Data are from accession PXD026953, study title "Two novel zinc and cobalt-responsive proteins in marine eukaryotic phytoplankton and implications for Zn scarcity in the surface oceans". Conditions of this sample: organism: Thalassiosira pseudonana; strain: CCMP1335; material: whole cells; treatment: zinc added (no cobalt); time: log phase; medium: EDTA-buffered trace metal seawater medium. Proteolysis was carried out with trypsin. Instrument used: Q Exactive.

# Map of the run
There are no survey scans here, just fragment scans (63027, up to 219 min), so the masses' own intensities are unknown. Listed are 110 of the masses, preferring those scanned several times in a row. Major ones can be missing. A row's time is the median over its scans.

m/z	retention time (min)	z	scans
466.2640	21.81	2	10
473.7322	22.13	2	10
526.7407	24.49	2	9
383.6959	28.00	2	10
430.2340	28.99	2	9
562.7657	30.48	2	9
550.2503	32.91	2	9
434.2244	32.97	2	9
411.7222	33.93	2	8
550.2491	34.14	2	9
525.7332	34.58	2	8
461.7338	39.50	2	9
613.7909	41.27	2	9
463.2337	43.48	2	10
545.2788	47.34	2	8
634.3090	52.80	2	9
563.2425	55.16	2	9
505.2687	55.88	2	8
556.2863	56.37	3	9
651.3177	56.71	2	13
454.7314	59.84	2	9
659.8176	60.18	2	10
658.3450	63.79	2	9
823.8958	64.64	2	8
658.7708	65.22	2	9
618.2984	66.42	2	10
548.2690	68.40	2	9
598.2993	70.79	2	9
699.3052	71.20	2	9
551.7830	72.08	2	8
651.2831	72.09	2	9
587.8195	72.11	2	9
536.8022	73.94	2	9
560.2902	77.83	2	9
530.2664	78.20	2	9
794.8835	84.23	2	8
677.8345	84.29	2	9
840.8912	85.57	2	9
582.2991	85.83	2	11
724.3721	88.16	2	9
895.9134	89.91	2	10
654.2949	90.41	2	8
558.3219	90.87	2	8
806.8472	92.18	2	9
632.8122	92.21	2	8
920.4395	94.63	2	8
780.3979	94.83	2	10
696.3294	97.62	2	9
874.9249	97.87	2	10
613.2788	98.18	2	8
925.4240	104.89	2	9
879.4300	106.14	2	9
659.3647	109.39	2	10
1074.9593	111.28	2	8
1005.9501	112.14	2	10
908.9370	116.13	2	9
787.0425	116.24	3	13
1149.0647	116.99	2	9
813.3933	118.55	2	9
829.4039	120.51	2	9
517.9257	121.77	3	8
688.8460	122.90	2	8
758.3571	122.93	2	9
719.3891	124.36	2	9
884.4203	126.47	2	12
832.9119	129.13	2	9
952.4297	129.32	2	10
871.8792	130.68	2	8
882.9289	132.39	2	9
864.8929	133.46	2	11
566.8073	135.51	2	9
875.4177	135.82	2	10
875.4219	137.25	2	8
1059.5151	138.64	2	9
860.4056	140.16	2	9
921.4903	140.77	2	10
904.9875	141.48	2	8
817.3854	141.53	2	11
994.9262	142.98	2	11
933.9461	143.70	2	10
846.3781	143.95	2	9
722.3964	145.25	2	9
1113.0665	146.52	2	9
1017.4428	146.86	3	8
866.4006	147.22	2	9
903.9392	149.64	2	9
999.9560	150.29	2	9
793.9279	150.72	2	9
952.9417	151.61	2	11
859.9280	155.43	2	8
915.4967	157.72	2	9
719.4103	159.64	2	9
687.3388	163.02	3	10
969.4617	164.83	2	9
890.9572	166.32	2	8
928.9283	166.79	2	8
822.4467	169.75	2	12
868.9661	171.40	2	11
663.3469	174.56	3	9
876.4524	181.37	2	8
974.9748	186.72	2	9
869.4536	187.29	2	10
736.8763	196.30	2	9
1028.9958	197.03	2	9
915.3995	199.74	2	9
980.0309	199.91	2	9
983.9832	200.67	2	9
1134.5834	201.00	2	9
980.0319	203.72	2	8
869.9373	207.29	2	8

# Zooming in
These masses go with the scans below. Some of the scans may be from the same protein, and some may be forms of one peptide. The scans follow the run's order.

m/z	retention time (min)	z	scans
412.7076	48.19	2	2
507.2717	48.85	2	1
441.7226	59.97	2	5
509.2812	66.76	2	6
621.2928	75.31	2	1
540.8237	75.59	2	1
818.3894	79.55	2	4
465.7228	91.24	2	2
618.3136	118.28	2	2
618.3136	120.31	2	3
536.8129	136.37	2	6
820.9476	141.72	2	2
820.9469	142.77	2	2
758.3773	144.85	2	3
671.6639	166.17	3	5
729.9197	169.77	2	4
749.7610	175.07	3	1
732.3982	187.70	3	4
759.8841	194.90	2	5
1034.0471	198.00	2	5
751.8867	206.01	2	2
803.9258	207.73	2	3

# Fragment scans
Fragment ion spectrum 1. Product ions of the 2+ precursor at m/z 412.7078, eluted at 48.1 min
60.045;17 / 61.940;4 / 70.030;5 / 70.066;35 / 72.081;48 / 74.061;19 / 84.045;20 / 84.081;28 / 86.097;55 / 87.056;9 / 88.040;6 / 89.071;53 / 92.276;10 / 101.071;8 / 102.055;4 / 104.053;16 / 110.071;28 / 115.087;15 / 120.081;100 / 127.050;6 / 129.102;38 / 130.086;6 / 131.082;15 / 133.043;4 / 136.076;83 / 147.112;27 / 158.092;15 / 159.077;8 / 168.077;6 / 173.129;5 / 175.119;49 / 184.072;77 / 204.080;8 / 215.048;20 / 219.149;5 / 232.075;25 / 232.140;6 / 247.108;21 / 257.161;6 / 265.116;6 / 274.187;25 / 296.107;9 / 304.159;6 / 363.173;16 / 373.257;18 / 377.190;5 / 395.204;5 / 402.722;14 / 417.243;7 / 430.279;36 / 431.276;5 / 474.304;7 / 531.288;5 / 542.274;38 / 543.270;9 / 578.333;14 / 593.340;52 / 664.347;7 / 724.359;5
Ions assigned: imm. V (72.08), imm. C(cam) (133.04), imm. Y (136.08), y1-17 (158.09), y1 (175.12), a2 (204.08), b2 (232.08), y2-17 (257.16), y2 (274.19), y3 (373.26), y6^2+ (377.19), y4 (430.28), y5 (593.34)
Proposed peptides:
  AC(+57.02)YGVVR (prob. 0.99)
Source protein: 40S ribosomal protein S3 (THAPSDRAFT_28049, B8C0D4, Thalassiosira pseudonana)

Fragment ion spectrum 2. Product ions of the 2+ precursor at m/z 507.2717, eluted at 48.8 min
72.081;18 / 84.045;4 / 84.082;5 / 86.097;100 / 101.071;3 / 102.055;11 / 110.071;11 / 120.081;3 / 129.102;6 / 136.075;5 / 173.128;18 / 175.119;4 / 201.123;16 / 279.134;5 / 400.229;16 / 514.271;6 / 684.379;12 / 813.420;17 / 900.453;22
Ions assigned: imm. E-18 (84.05), imm. L/I (86.10), imm. Q (101.07), imm. E (102.06), a2 (173.13), y1 (175.12), b2 (201.12), y3 (400.23), y4 (514.27), y6 (684.38), y7 (813.42), y8 (900.45)
Proposed peptides:
  ISEGLNPQR (prob. 0.99)
Source protein: Photosystem I assembly protein Ycf4 (ycf4, A0T0U3, Thalassiosira pseudonana)

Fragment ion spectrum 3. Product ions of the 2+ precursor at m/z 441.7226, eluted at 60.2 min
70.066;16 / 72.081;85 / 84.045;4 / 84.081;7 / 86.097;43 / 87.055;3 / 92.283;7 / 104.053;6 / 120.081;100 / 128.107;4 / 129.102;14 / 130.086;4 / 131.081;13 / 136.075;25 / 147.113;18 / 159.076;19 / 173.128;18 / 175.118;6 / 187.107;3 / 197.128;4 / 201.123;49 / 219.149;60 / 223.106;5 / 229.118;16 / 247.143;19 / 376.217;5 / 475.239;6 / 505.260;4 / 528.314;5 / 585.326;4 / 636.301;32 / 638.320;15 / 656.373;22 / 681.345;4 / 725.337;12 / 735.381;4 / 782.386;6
Ions assigned: imm. V (72.08), imm. E-18 (84.05), imm. K-17 (84.08), imm. M (104.05), imm. F (120.08), y1-18 (129.10), y1-17 (130.09), AS-28 internal (131.08), y1 (147.11), AS internal (159.08), y2-17 (201.12), a2 (219.15), b2 (247.14), y4 (376.22), y5 (505.26), y6 (636.30)
Proposed peptides:
  FVMEASAK (prob. 0.99)
Source protein: 40S ribosomal protein S3 (THAPSDRAFT_28049, B8C0D4, Thalassiosira pseudonana)

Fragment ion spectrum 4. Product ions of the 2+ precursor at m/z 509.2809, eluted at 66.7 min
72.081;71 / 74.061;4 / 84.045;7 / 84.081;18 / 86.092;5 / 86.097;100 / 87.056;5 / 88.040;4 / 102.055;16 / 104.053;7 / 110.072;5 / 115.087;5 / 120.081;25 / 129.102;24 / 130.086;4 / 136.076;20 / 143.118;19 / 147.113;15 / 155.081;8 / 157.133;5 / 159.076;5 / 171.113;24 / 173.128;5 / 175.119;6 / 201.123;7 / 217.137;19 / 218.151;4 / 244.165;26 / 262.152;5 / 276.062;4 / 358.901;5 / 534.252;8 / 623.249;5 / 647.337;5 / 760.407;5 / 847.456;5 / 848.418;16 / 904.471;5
Ions assigned: imm. K-17 (84.08), imm. L/I (86.10), imm. N (87.06), imm. D (88.04), y1-18 (129.10), y1-17 (130.09), a2 (143.12), y1 (147.11), b2 (171.11), y2-17 (201.12), y2 (218.15), y5 (534.25), y6 (647.34), y8 (847.46), y9 (904.47)
Proposed peptides:
  IGSLISNDAK (prob. 0.99)
Source protein: Uncharacterized protein (THAPSDRAFT_8014, B8C858, Thalassiosira pseudonana)

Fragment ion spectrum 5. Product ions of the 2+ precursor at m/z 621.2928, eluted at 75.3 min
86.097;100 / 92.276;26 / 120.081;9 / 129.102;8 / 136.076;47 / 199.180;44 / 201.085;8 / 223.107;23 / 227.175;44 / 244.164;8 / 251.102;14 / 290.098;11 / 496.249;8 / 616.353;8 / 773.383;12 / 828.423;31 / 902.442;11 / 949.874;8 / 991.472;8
Ions assigned: imm. Y (136.08), a2 (223.11), b2 (251.10), y8^2+ (496.25), y7 (828.42), y8 (991.47)
Proposed peptides:
  SYYPEVQAER (prob. 0.55)
Source protein: Uncharacterized protein (THAPSDRAFT_2209, B8BTP6, Thalassiosira pseudonana), if the peptide is right

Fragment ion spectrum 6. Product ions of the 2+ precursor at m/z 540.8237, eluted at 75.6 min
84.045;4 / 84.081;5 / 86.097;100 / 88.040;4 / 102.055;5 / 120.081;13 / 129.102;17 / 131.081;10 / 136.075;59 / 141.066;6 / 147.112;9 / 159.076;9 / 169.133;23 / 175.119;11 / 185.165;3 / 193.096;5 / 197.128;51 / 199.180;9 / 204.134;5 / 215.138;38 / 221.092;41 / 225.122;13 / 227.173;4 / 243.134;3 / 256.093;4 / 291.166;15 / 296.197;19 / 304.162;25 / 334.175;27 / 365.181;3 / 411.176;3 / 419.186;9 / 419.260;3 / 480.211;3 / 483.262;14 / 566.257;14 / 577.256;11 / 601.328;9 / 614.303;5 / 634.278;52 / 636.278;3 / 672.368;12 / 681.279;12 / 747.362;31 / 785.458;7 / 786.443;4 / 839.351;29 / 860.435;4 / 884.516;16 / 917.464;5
Ions assigned: imm. K-17 (84.08), imm. L/I (86.10), y1-18 (129.10), y1 (147.11), a2 (169.13), b2 (197.13), y2 (204.13), b3 (296.20), y7 (601.33), y8 (672.37), y9 (785.46), y10 (884.52)
Proposed peptides:
  PVVIAGPSGVGK (prob. 0.99)
Source protein: guanylate kinase (THAPSDRAFT_3448, B8BXT9, Thalassiosira pseudonana)

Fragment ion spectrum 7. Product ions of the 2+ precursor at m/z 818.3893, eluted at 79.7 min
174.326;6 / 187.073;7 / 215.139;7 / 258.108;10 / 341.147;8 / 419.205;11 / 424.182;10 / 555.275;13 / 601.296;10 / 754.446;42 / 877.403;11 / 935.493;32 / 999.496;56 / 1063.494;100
Ions assigned: GE internal (187.07), TL internal (215.14), b3 (258.11), b4-18 (341.15), y3 (419.21), b6-18 (555.28), y9-64 (999.50), y9 (1063.49)
Proposed peptides:
  AGETTLPEVM(+15.99)TAPM(+15.99)R (prob. 0.60)
Source protein: RL4e, ribosomal protein 4e 60S large ribosomal subunit (RL4e, B8C239, Thalassiosira pseudonana), if the peptide is right

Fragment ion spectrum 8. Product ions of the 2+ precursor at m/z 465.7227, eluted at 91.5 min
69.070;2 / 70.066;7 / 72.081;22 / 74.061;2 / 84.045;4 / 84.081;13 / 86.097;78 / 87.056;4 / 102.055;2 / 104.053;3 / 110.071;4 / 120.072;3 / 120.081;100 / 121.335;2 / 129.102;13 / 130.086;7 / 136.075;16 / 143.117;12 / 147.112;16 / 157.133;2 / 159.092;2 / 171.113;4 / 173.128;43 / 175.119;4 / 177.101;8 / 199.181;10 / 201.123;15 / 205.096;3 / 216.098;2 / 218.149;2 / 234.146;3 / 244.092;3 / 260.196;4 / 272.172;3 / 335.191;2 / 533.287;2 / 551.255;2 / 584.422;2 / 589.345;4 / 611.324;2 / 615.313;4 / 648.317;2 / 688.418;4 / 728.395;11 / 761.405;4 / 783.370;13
Ions assigned: imm. K-17 (84.08), imm. L/I (86.10), imm. M (104.05), imm. F (120.08), y1-18 (129.10), y1-17 (130.09), imm. Y (136.08), y1 (147.11), a2 (177.10), b2 (205.10), y2 (260.20), y5 (611.32), y7 (783.37)
Proposed peptides:
  FGDGYMIK (prob. 0.95)
Source protein: 40S ribosomal protein S3 (THAPSDRAFT_28049, B8C0D4, Thalassiosira pseudonana)

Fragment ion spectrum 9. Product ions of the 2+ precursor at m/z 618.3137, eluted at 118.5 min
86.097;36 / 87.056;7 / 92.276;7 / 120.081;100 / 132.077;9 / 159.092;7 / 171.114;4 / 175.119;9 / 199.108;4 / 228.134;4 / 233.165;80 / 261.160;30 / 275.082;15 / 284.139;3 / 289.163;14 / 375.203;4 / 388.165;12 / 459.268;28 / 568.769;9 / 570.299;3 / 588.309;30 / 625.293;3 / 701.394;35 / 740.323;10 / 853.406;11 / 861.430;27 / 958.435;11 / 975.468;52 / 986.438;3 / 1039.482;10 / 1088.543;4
Ions assigned: imm. L/I (86.10), imm. N (87.06), imm. F (120.08), GI internal (171.11), y1 (175.12), LN internal (228.13), a2 (233.17), b2 (261.16), NC(+57.02) internal (275.08), y2 (289.16), b3 (375.20), LNC(+57.02) internal (388.17), y4 (459.27), y5-18 (570.30), y5 (588.31), y6 (701.39), y7 (861.43), y8-17 (958.44), y8 (975.47), y9 (1088.54)
Proposed peptides:
  FLNC(+57.02)LEGINR (prob. 0.99)
Source protein: Ribulose bisphosphate carboxylase large chain (rbcL, A0T0N6, Thalassiosira pseudonana)
Probably mixed in: TPWLDYASER, charge 2, m/z 619.29; its peaks: b2 (199.11), y5 (625.29), y6 (740.32), y7 (853.41), y8 (1039.48)

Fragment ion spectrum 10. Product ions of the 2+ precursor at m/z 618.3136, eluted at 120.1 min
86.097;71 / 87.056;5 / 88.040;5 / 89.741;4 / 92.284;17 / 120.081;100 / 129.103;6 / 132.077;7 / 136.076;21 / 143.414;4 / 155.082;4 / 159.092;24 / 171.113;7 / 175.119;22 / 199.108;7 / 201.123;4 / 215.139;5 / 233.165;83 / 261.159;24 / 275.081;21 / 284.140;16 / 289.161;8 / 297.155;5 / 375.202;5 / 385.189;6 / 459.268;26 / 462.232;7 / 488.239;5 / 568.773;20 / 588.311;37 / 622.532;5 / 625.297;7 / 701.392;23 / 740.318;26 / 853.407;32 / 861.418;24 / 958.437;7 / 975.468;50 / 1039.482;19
The same precursor as scan 9, but 2 min later. Recurring here: scan 9's b3, y1, y2, y4, y5, y6, y7 and y8.
Ions assigned: imm. L/I (86.10), imm. N (87.06), imm. F (120.08), GI internal (171.11), y1 (175.12), a2 (233.17), b2 (261.16), NC(+57.02) internal (275.08), y2 (289.16), b3 (375.20), y4 (459.27), y8^2+ (488.24), y5 (588.31), y6 (701.39), y7 (861.42), y8-17 (958.44), y8 (975.47)
Proposed peptides:
  FLNC(+57.02)LEGINR (prob. 0.99)
Source protein: Ribulose bisphosphate carboxylase large chain (rbcL, A0T0N6, Thalassiosira pseudonana)
Probably mixed in: TPWLDYASER, charge 2, m/z 619.29; its peaks: b2 (199.11), b3 (385.19), y4 (462.23), y5 (625.30), y6 (740.32), y7 (853.41), y8 (1039.48)

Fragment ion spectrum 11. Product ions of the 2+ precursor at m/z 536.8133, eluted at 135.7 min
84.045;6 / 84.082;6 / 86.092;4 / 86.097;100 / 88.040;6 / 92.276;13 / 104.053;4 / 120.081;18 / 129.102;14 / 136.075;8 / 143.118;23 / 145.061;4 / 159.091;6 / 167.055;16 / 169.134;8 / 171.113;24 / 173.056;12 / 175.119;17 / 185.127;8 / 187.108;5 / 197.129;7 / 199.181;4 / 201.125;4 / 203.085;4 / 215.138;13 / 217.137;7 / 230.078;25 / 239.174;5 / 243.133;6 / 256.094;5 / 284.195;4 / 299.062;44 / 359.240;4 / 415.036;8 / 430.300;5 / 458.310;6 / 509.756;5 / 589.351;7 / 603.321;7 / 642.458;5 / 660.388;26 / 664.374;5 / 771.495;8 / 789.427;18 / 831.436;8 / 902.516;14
Ions assigned: imm. E-18 (84.05), imm. L/I (86.10), imm. M (104.05), a2 (143.12), b2 (171.11), y1 (175.12), AL internal (185.13), AM internal (203.09), LE-28 internal (215.14), LE internal (243.13), b3 (284.20), y3 (359.24), y4 (458.31), y5 (589.35), y6 (660.39), y7 (789.43), y8 (902.52)
Proposed peptides:
  VALEAMVLAR (prob. 0.99)
Source protein: Ribulose bisphosphate carboxylase large chain (rbcL, A0T0N6, Thalassiosira pseudonana)

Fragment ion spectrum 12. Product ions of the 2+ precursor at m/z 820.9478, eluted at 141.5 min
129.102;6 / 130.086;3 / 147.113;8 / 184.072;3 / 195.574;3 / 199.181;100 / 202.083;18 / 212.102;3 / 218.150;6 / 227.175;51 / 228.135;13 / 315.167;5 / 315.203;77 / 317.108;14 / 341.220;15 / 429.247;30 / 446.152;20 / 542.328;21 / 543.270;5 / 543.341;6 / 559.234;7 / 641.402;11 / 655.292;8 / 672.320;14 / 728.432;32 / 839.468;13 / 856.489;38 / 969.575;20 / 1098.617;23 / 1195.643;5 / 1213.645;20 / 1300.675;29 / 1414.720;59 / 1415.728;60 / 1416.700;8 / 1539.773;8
Ions assigned: y1-18 (129.10), y1-17 (130.09), y1 (147.11), NS-18 internal (184.07), a2 (199.18), NS internal (202.08), NP internal (212.10), y2 (218.15), b2 (227.18), IN internal (228.14), INS internal (315.17), y3 (315.20), NSD internal (317.11), b3 (341.22), y4 (429.25), NSDE internal (446.15), y5 (542.33), y6 (641.40), b6-17 (655.29), b6 (672.32), y7 (728.43), y8-17 (839.47), y8 (856.49), y9 (969.58), y10 (1098.62), y11 (1213.65), y12 (1300.68), y13 (1414.72), y13 13C (1415.73)
Proposed peptides:
  IINSDEIQSVLNPAK (prob. 0.85)
  IINSDEIQSIVNPAK (prob. 0.10)
Different peptides fit this precursor.
Source protein: RL4e, ribosomal protein 4e 60S large ribosomal subunit (RL4e, B8C239, Thalassiosira pseudonana)

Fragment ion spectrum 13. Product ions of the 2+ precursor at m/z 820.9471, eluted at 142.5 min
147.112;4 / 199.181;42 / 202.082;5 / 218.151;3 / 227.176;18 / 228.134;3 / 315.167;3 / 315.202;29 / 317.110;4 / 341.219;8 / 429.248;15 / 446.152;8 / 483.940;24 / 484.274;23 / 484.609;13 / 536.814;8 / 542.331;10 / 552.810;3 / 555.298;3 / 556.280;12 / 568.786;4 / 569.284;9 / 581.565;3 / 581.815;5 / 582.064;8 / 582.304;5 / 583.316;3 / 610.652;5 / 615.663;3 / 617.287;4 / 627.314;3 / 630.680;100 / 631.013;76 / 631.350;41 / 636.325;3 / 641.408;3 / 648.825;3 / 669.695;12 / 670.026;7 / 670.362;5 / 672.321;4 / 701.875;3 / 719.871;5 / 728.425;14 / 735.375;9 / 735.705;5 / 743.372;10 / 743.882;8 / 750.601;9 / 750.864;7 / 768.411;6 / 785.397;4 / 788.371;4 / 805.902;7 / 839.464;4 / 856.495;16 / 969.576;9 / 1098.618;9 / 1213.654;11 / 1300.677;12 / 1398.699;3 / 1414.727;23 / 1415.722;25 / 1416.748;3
The same precursor as scan 12. The peaks in common include scan 12's y6, y7, y8, y9, y10, y11, y12 and y13.
Ions assigned: y1 (147.11), a2 (199.18), y2 (218.15), b2 (227.18), INS internal (315.17), y3 (315.20), NSD internal (317.11), b3 (341.22), y4 (429.25), NSDE internal (446.15), y5 (542.33), y6 (641.41), b6 (672.32), y7 (728.43), b7 (785.40), y8-17 (839.46), y8 (856.50), y9 (969.58), y10 (1098.62), y11 (1213.65), y12 (1300.68), y13 (1414.73), y13 13C (1415.72)
Proposed peptides:
  IINSDEIQSVLNPAK (prob. 0.90)
  IINSDEIQSIVNPAK (prob. 0.10)
Different peptides fit this precursor.
Source protein: RL4e, ribosomal protein 4e 60S large ribosomal subunit (RL4e, B8C239, Thalassiosira pseudonana)

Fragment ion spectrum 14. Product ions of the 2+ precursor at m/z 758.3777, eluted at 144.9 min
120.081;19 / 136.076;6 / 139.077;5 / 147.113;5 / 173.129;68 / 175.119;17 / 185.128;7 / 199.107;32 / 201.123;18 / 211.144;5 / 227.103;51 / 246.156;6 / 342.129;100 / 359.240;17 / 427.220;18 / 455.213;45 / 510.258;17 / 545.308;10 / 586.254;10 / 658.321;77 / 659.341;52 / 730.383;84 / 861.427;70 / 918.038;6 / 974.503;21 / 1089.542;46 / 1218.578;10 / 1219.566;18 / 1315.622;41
Ions assigned: a2 (173.13), y1 (175.12), LA internal (185.13), PE-28 internal (199.11), b2 (201.12), IP internal (211.14), PE internal (227.10), y2 (246.16), PED internal (342.13), y3 (359.24), b4 (427.22), IPED internal (455.21), y5 (545.31), PEDLM internal (586.25), y12^2+ (658.32), y6 (659.34), y7 (730.38), y8 (861.43), y9 (974.50), y10 (1089.54), y11 (1218.58), y12 (1315.62)
Proposed peptides:
  SIPEDLMANADLAR (prob. 0.99)
Source protein: RL4e, ribosomal protein 4e 60S large ribosomal subunit (RL4e, B8C239, Thalassiosira pseudonana)

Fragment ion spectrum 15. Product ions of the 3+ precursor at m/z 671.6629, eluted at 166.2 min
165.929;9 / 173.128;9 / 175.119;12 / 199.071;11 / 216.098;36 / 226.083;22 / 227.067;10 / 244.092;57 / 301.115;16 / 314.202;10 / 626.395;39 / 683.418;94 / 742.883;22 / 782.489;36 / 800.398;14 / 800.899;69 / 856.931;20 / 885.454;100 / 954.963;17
Ions assigned: y1 (175.12), a2 (216.10), b2-18 (226.08), b2-17 (227.07), b2 (244.09), b3 (301.12), y5 (626.40), y6 (683.42), y7 (782.49), y13^2+ (800.40), y14^2+ (856.93), y15^2+ (885.45)
Proposed peptides:
  NEGLDYFNQQVGPQILR + a sodium ion in place of a proton (+21.982 Da) (site open) (prob. 0.40)
Source protein: Ribulose bisphosphate carboxylase large chain (rbcL, A0T0N6, Thalassiosira pseudonana), if the peptide is right

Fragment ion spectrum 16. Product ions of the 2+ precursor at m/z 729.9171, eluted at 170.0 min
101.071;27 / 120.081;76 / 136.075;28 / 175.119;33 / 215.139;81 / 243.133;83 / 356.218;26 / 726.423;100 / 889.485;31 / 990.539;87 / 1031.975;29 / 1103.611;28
Ions assigned: imm. Y (136.08), y1 (175.12), a2 (215.14), b2 (243.13), b3 (356.22), y6 (726.42), y7 (889.49), y8 (990.54), y9 (1103.61)
Proposed peptides:
  EILLTYPLNNIR (prob. 0.99)
Source protein: Photosystem I assembly protein Ycf4 (ycf4, A0T0U3, Thalassiosira pseudonana)

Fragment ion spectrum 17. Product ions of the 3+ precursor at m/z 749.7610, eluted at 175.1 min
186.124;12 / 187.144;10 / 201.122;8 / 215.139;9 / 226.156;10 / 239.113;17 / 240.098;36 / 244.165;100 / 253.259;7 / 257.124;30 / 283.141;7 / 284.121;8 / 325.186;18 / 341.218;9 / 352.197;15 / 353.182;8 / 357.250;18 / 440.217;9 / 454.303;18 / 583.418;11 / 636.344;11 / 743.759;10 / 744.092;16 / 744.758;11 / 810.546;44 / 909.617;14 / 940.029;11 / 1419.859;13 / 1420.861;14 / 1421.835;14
Ions assigned: GK internal (186.12), IS internal (201.12), y2-18 (226.16), b2-18 (239.11), b2-17 (240.10), y2 (244.17), b2 (257.12), GGIL internal (341.22), b3-18 (352.20), b3-17 (353.18), y3 (357.25), b4-17 (440.22), y5 (583.42), p-18^3+ (743.76), p-17^3+ (744.09), y8 (810.55), y9 (909.62), y14 (1419.86), y14 13C (1420.86)
Proposed peptides:
  QQISADGKPADLNVGGILILPK (prob. 0.90)
Source protein: Cytochrome f (petA, A0T0R9, Thalassiosira pseudonana)

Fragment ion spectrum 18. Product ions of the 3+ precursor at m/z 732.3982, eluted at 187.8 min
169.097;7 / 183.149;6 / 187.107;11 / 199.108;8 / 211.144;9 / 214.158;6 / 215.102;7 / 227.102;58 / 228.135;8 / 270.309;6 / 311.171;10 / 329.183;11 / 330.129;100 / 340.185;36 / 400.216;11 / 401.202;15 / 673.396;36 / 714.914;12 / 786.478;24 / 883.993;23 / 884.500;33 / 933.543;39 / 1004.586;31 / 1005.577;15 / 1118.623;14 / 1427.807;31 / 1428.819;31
Ions assigned: a2 (187.11), b2 (215.10), NTL-18 internal (311.17), NTL internal (329.18), b3 (330.13), PEI internal (340.19), LESA internal (401.20), y16^2+ (883.99), y16^2+ 13C (884.50), y17^2+ (933.54), y10 (1118.62), y13 (1427.81), y13 13C (1428.82)
Proposed peptides:
  VDDVPEIPLVLDNTLESAKK (prob. 0.90)
Source protein: RL4e, ribosomal protein 4e 60S large ribosomal subunit (RL4e, B8C239, Thalassiosira pseudonana)

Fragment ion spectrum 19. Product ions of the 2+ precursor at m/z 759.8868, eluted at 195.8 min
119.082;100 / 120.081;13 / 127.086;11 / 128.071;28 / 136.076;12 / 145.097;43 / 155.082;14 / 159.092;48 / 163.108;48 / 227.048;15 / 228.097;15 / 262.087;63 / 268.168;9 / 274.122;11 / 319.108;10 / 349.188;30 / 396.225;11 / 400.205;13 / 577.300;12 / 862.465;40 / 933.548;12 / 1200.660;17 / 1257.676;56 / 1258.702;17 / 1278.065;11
Ions assigned: GP-28 internal (127.09), GP internal (155.08), imm. W (159.09), b2 (262.09), GPL internal (268.17), b3 (319.11), y2 (349.19), GPLQ internal (396.23), y4 (577.30), y7 (862.47), y10 (1200.66), y11 (1257.68)
Proposed peptides:
  TC(+57.02)GPLQTALDLW(+15.99)K (prob. 0.40)
Source protein: Ribulose bisphosphate carboxylase large chain (rbcL, A0T0N6, Thalassiosira pseudonana), if the peptide is right

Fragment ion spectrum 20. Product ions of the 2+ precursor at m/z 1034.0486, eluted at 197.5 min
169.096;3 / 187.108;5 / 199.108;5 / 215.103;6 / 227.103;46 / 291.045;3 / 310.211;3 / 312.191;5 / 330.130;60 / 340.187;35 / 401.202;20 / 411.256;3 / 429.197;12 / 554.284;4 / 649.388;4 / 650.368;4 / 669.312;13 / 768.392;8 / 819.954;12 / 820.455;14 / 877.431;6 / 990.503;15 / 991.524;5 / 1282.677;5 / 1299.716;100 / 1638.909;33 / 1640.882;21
Against scan 18, the neutral mass is about 128.09 Da lighter. Recurring here: scan 18's b2 and b3. Moved by the same mass, divided by the ion's charge: scan 18's y13 to 1299.72 (y12 here), y16^2+ to 819.95 (y15^2+ here).
Ions assigned: a2 (187.11), PE-28 internal (199.11), b2 (215.10), PE internal (227.10), PLV internal (310.21), b3 (330.13), PEI internal (340.19), a4 (401.20), b4 (429.20), y12^2+ (650.37), b7 (768.39), y15^2+ (819.95), y15^2+ 13C (820.46), y8 (877.43), y9 (990.50), y12-17 (1282.68), y12 (1299.72), y15 (1638.91)
Proposed peptides:
  VDDVPEIPLVLDNTLESAK (prob. 0.90)
Source protein: RL4e, ribosomal protein 4e 60S large ribosomal subunit (RL4e, B8C239, Thalassiosira pseudonana)

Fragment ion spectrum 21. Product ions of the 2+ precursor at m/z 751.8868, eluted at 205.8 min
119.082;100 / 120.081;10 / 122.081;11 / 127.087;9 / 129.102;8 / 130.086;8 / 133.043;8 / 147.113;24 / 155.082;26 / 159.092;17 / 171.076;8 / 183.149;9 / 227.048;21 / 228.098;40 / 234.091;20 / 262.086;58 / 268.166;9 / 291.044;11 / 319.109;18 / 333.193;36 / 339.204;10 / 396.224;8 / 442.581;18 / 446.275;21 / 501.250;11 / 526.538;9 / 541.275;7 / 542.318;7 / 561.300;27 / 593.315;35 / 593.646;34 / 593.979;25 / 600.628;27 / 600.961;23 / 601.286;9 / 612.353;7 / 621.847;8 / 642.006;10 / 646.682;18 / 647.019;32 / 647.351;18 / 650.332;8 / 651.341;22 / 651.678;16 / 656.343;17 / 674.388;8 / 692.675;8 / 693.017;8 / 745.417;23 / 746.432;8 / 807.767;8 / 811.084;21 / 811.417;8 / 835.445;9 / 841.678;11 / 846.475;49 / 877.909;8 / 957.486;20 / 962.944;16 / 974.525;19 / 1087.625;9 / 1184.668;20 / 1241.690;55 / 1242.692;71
Ions assigned: y1-18 (129.10), y1-17 (130.09), imm. C(cam) (133.04), y1 (147.11), imm. W (159.09), a2 (234.09), b2 (262.09), GPL internal (268.17), b3 (319.11), y2 (333.19), PLQ internal (339.20), GPLQ internal (396.22), y3 (446.28), y4 (561.30), y5 (674.39), y6 (745.42), y7 (846.48), y8 (974.53), y9 (1087.63), y10 (1184.67), y11 (1241.69), y11 13C (1242.69)
Proposed peptides:
  TC(+57.02)GPLQTALDLWK (prob. 0.99)
Source protein: Ribulose bisphosphate carboxylase large chain (rbcL, A0T0N6, Thalassiosira pseudonana)

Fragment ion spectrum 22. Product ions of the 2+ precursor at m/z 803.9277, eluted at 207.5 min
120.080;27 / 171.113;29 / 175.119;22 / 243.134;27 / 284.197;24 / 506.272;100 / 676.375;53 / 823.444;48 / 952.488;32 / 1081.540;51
Ions assigned: imm. F (120.08), b2 (171.11), y1 (175.12), LE internal (243.13), b3 (284.20), y4 (506.27), y6 (676.38), y7 (823.44), y8 (952.49), y9 (1081.54)
Proposed peptides:
  AVLELEEFGLPFSR (prob. 0.99)
Source protein: Succinate dehydrogenase [ubiquinone] flavoprotein subunit, mitochondrial (THAPSDRAFT_42475, B8CCT7, Thalassiosira pseudonana)

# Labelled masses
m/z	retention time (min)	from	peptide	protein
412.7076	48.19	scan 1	AC(+57.02)YGVVR	40S ribosomal protein S3 (B8C0D4)
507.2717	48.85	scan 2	ISEGLNPQR	ycf4
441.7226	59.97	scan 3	FVMEASAK	40S ribosomal protein S3 (B8C0D4)
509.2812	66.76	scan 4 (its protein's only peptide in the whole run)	IGSLISNDAK	Uncharacterized protein (B8C858) (rests on one peptide)
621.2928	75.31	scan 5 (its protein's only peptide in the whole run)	SYYPEVQAER (uncertain)	Uncharacterized protein (B8BTP6), if the peptide is right (rests on one peptide)
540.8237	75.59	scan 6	PVVIAGPSGVGK	guanylate kinase (B8BXT9)
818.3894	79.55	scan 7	AGETTLPEVM(+15.99)TAPM(+15.99)R (uncertain)	RL4e, if the peptide is right
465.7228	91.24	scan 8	FGDGYMIK	40S ribosomal protein S3 (B8C0D4)
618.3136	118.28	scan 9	FLNC(+57.02)LEGINR	rbcL
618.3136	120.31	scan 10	FLNC(+57.02)LEGINR	rbcL
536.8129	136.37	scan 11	VALEAMVLAR	rbcL
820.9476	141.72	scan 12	IINSDEIQSVLNPAK	RL4e
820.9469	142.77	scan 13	IINSDEIQSVLNPAK	RL4e
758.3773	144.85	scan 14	SIPEDLMANADLAR	RL4e
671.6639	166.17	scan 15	NEGLDYFNQQVGPQILR with a sodium ion in place of a proton (+21.982 Da) (unlocalised) (only a guess)	rbcL, if the peptide is right
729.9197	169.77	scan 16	EILLTYPLNNIR	ycf4
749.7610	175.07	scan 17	QQISADGKPADLNVGGILILPK	petA
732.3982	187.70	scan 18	VDDVPEIPLVLDNTLESAKK	RL4e
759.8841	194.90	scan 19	TC(+57.02)GPLQTALDLW(+15.99)K (only a guess)	rbcL, if the peptide is right
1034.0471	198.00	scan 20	VDDVPEIPLVLDNTLESAK	RL4e
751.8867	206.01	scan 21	TC(+57.02)GPLQTALDLWK	rbcL
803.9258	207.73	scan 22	AVLELEEFGLPFSR	Succinate dehydrogenase [ubiquinone] flavoprotein subunit, mitochondrial (B8CCT7)

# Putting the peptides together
- Scans 1, 3 and 8: 3 peptides of 40S ribosomal protein S3 (THAPSDRAFT_28049, B8C0D4, Thalassiosira pseudonana). These scans cover residues 122-136 and 156-163 of its 270 residues.
- Scans 2 and 16: 2 peptides of Photosystem I assembly protein Ycf4 (ycf4, A0T0U3, Thalassiosira pseudonana). These scans cover residues 112-123 and 129-137 of its 181 residues.
- Scans 9, 10, 11 and 21: 3 peptides of Ribulose bisphosphate carboxylase large chain (rbcL, A0T0N6, Thalassiosira pseudonana). These scans cover residues 222-231, 425-434 and 456-468 of its 490 residues. Scans 15 and 19 may belong here too.
- Scans 12, 13, 14, 18 and 20: 4 peptides of RL4e, ribosomal protein 4e 60S large ribosomal subunit (RL4e, B8C239, Thalassiosira pseudonana). These scans cover residues 142-161 and 268-296 of its 378 residues. Scan 7 may belong here too.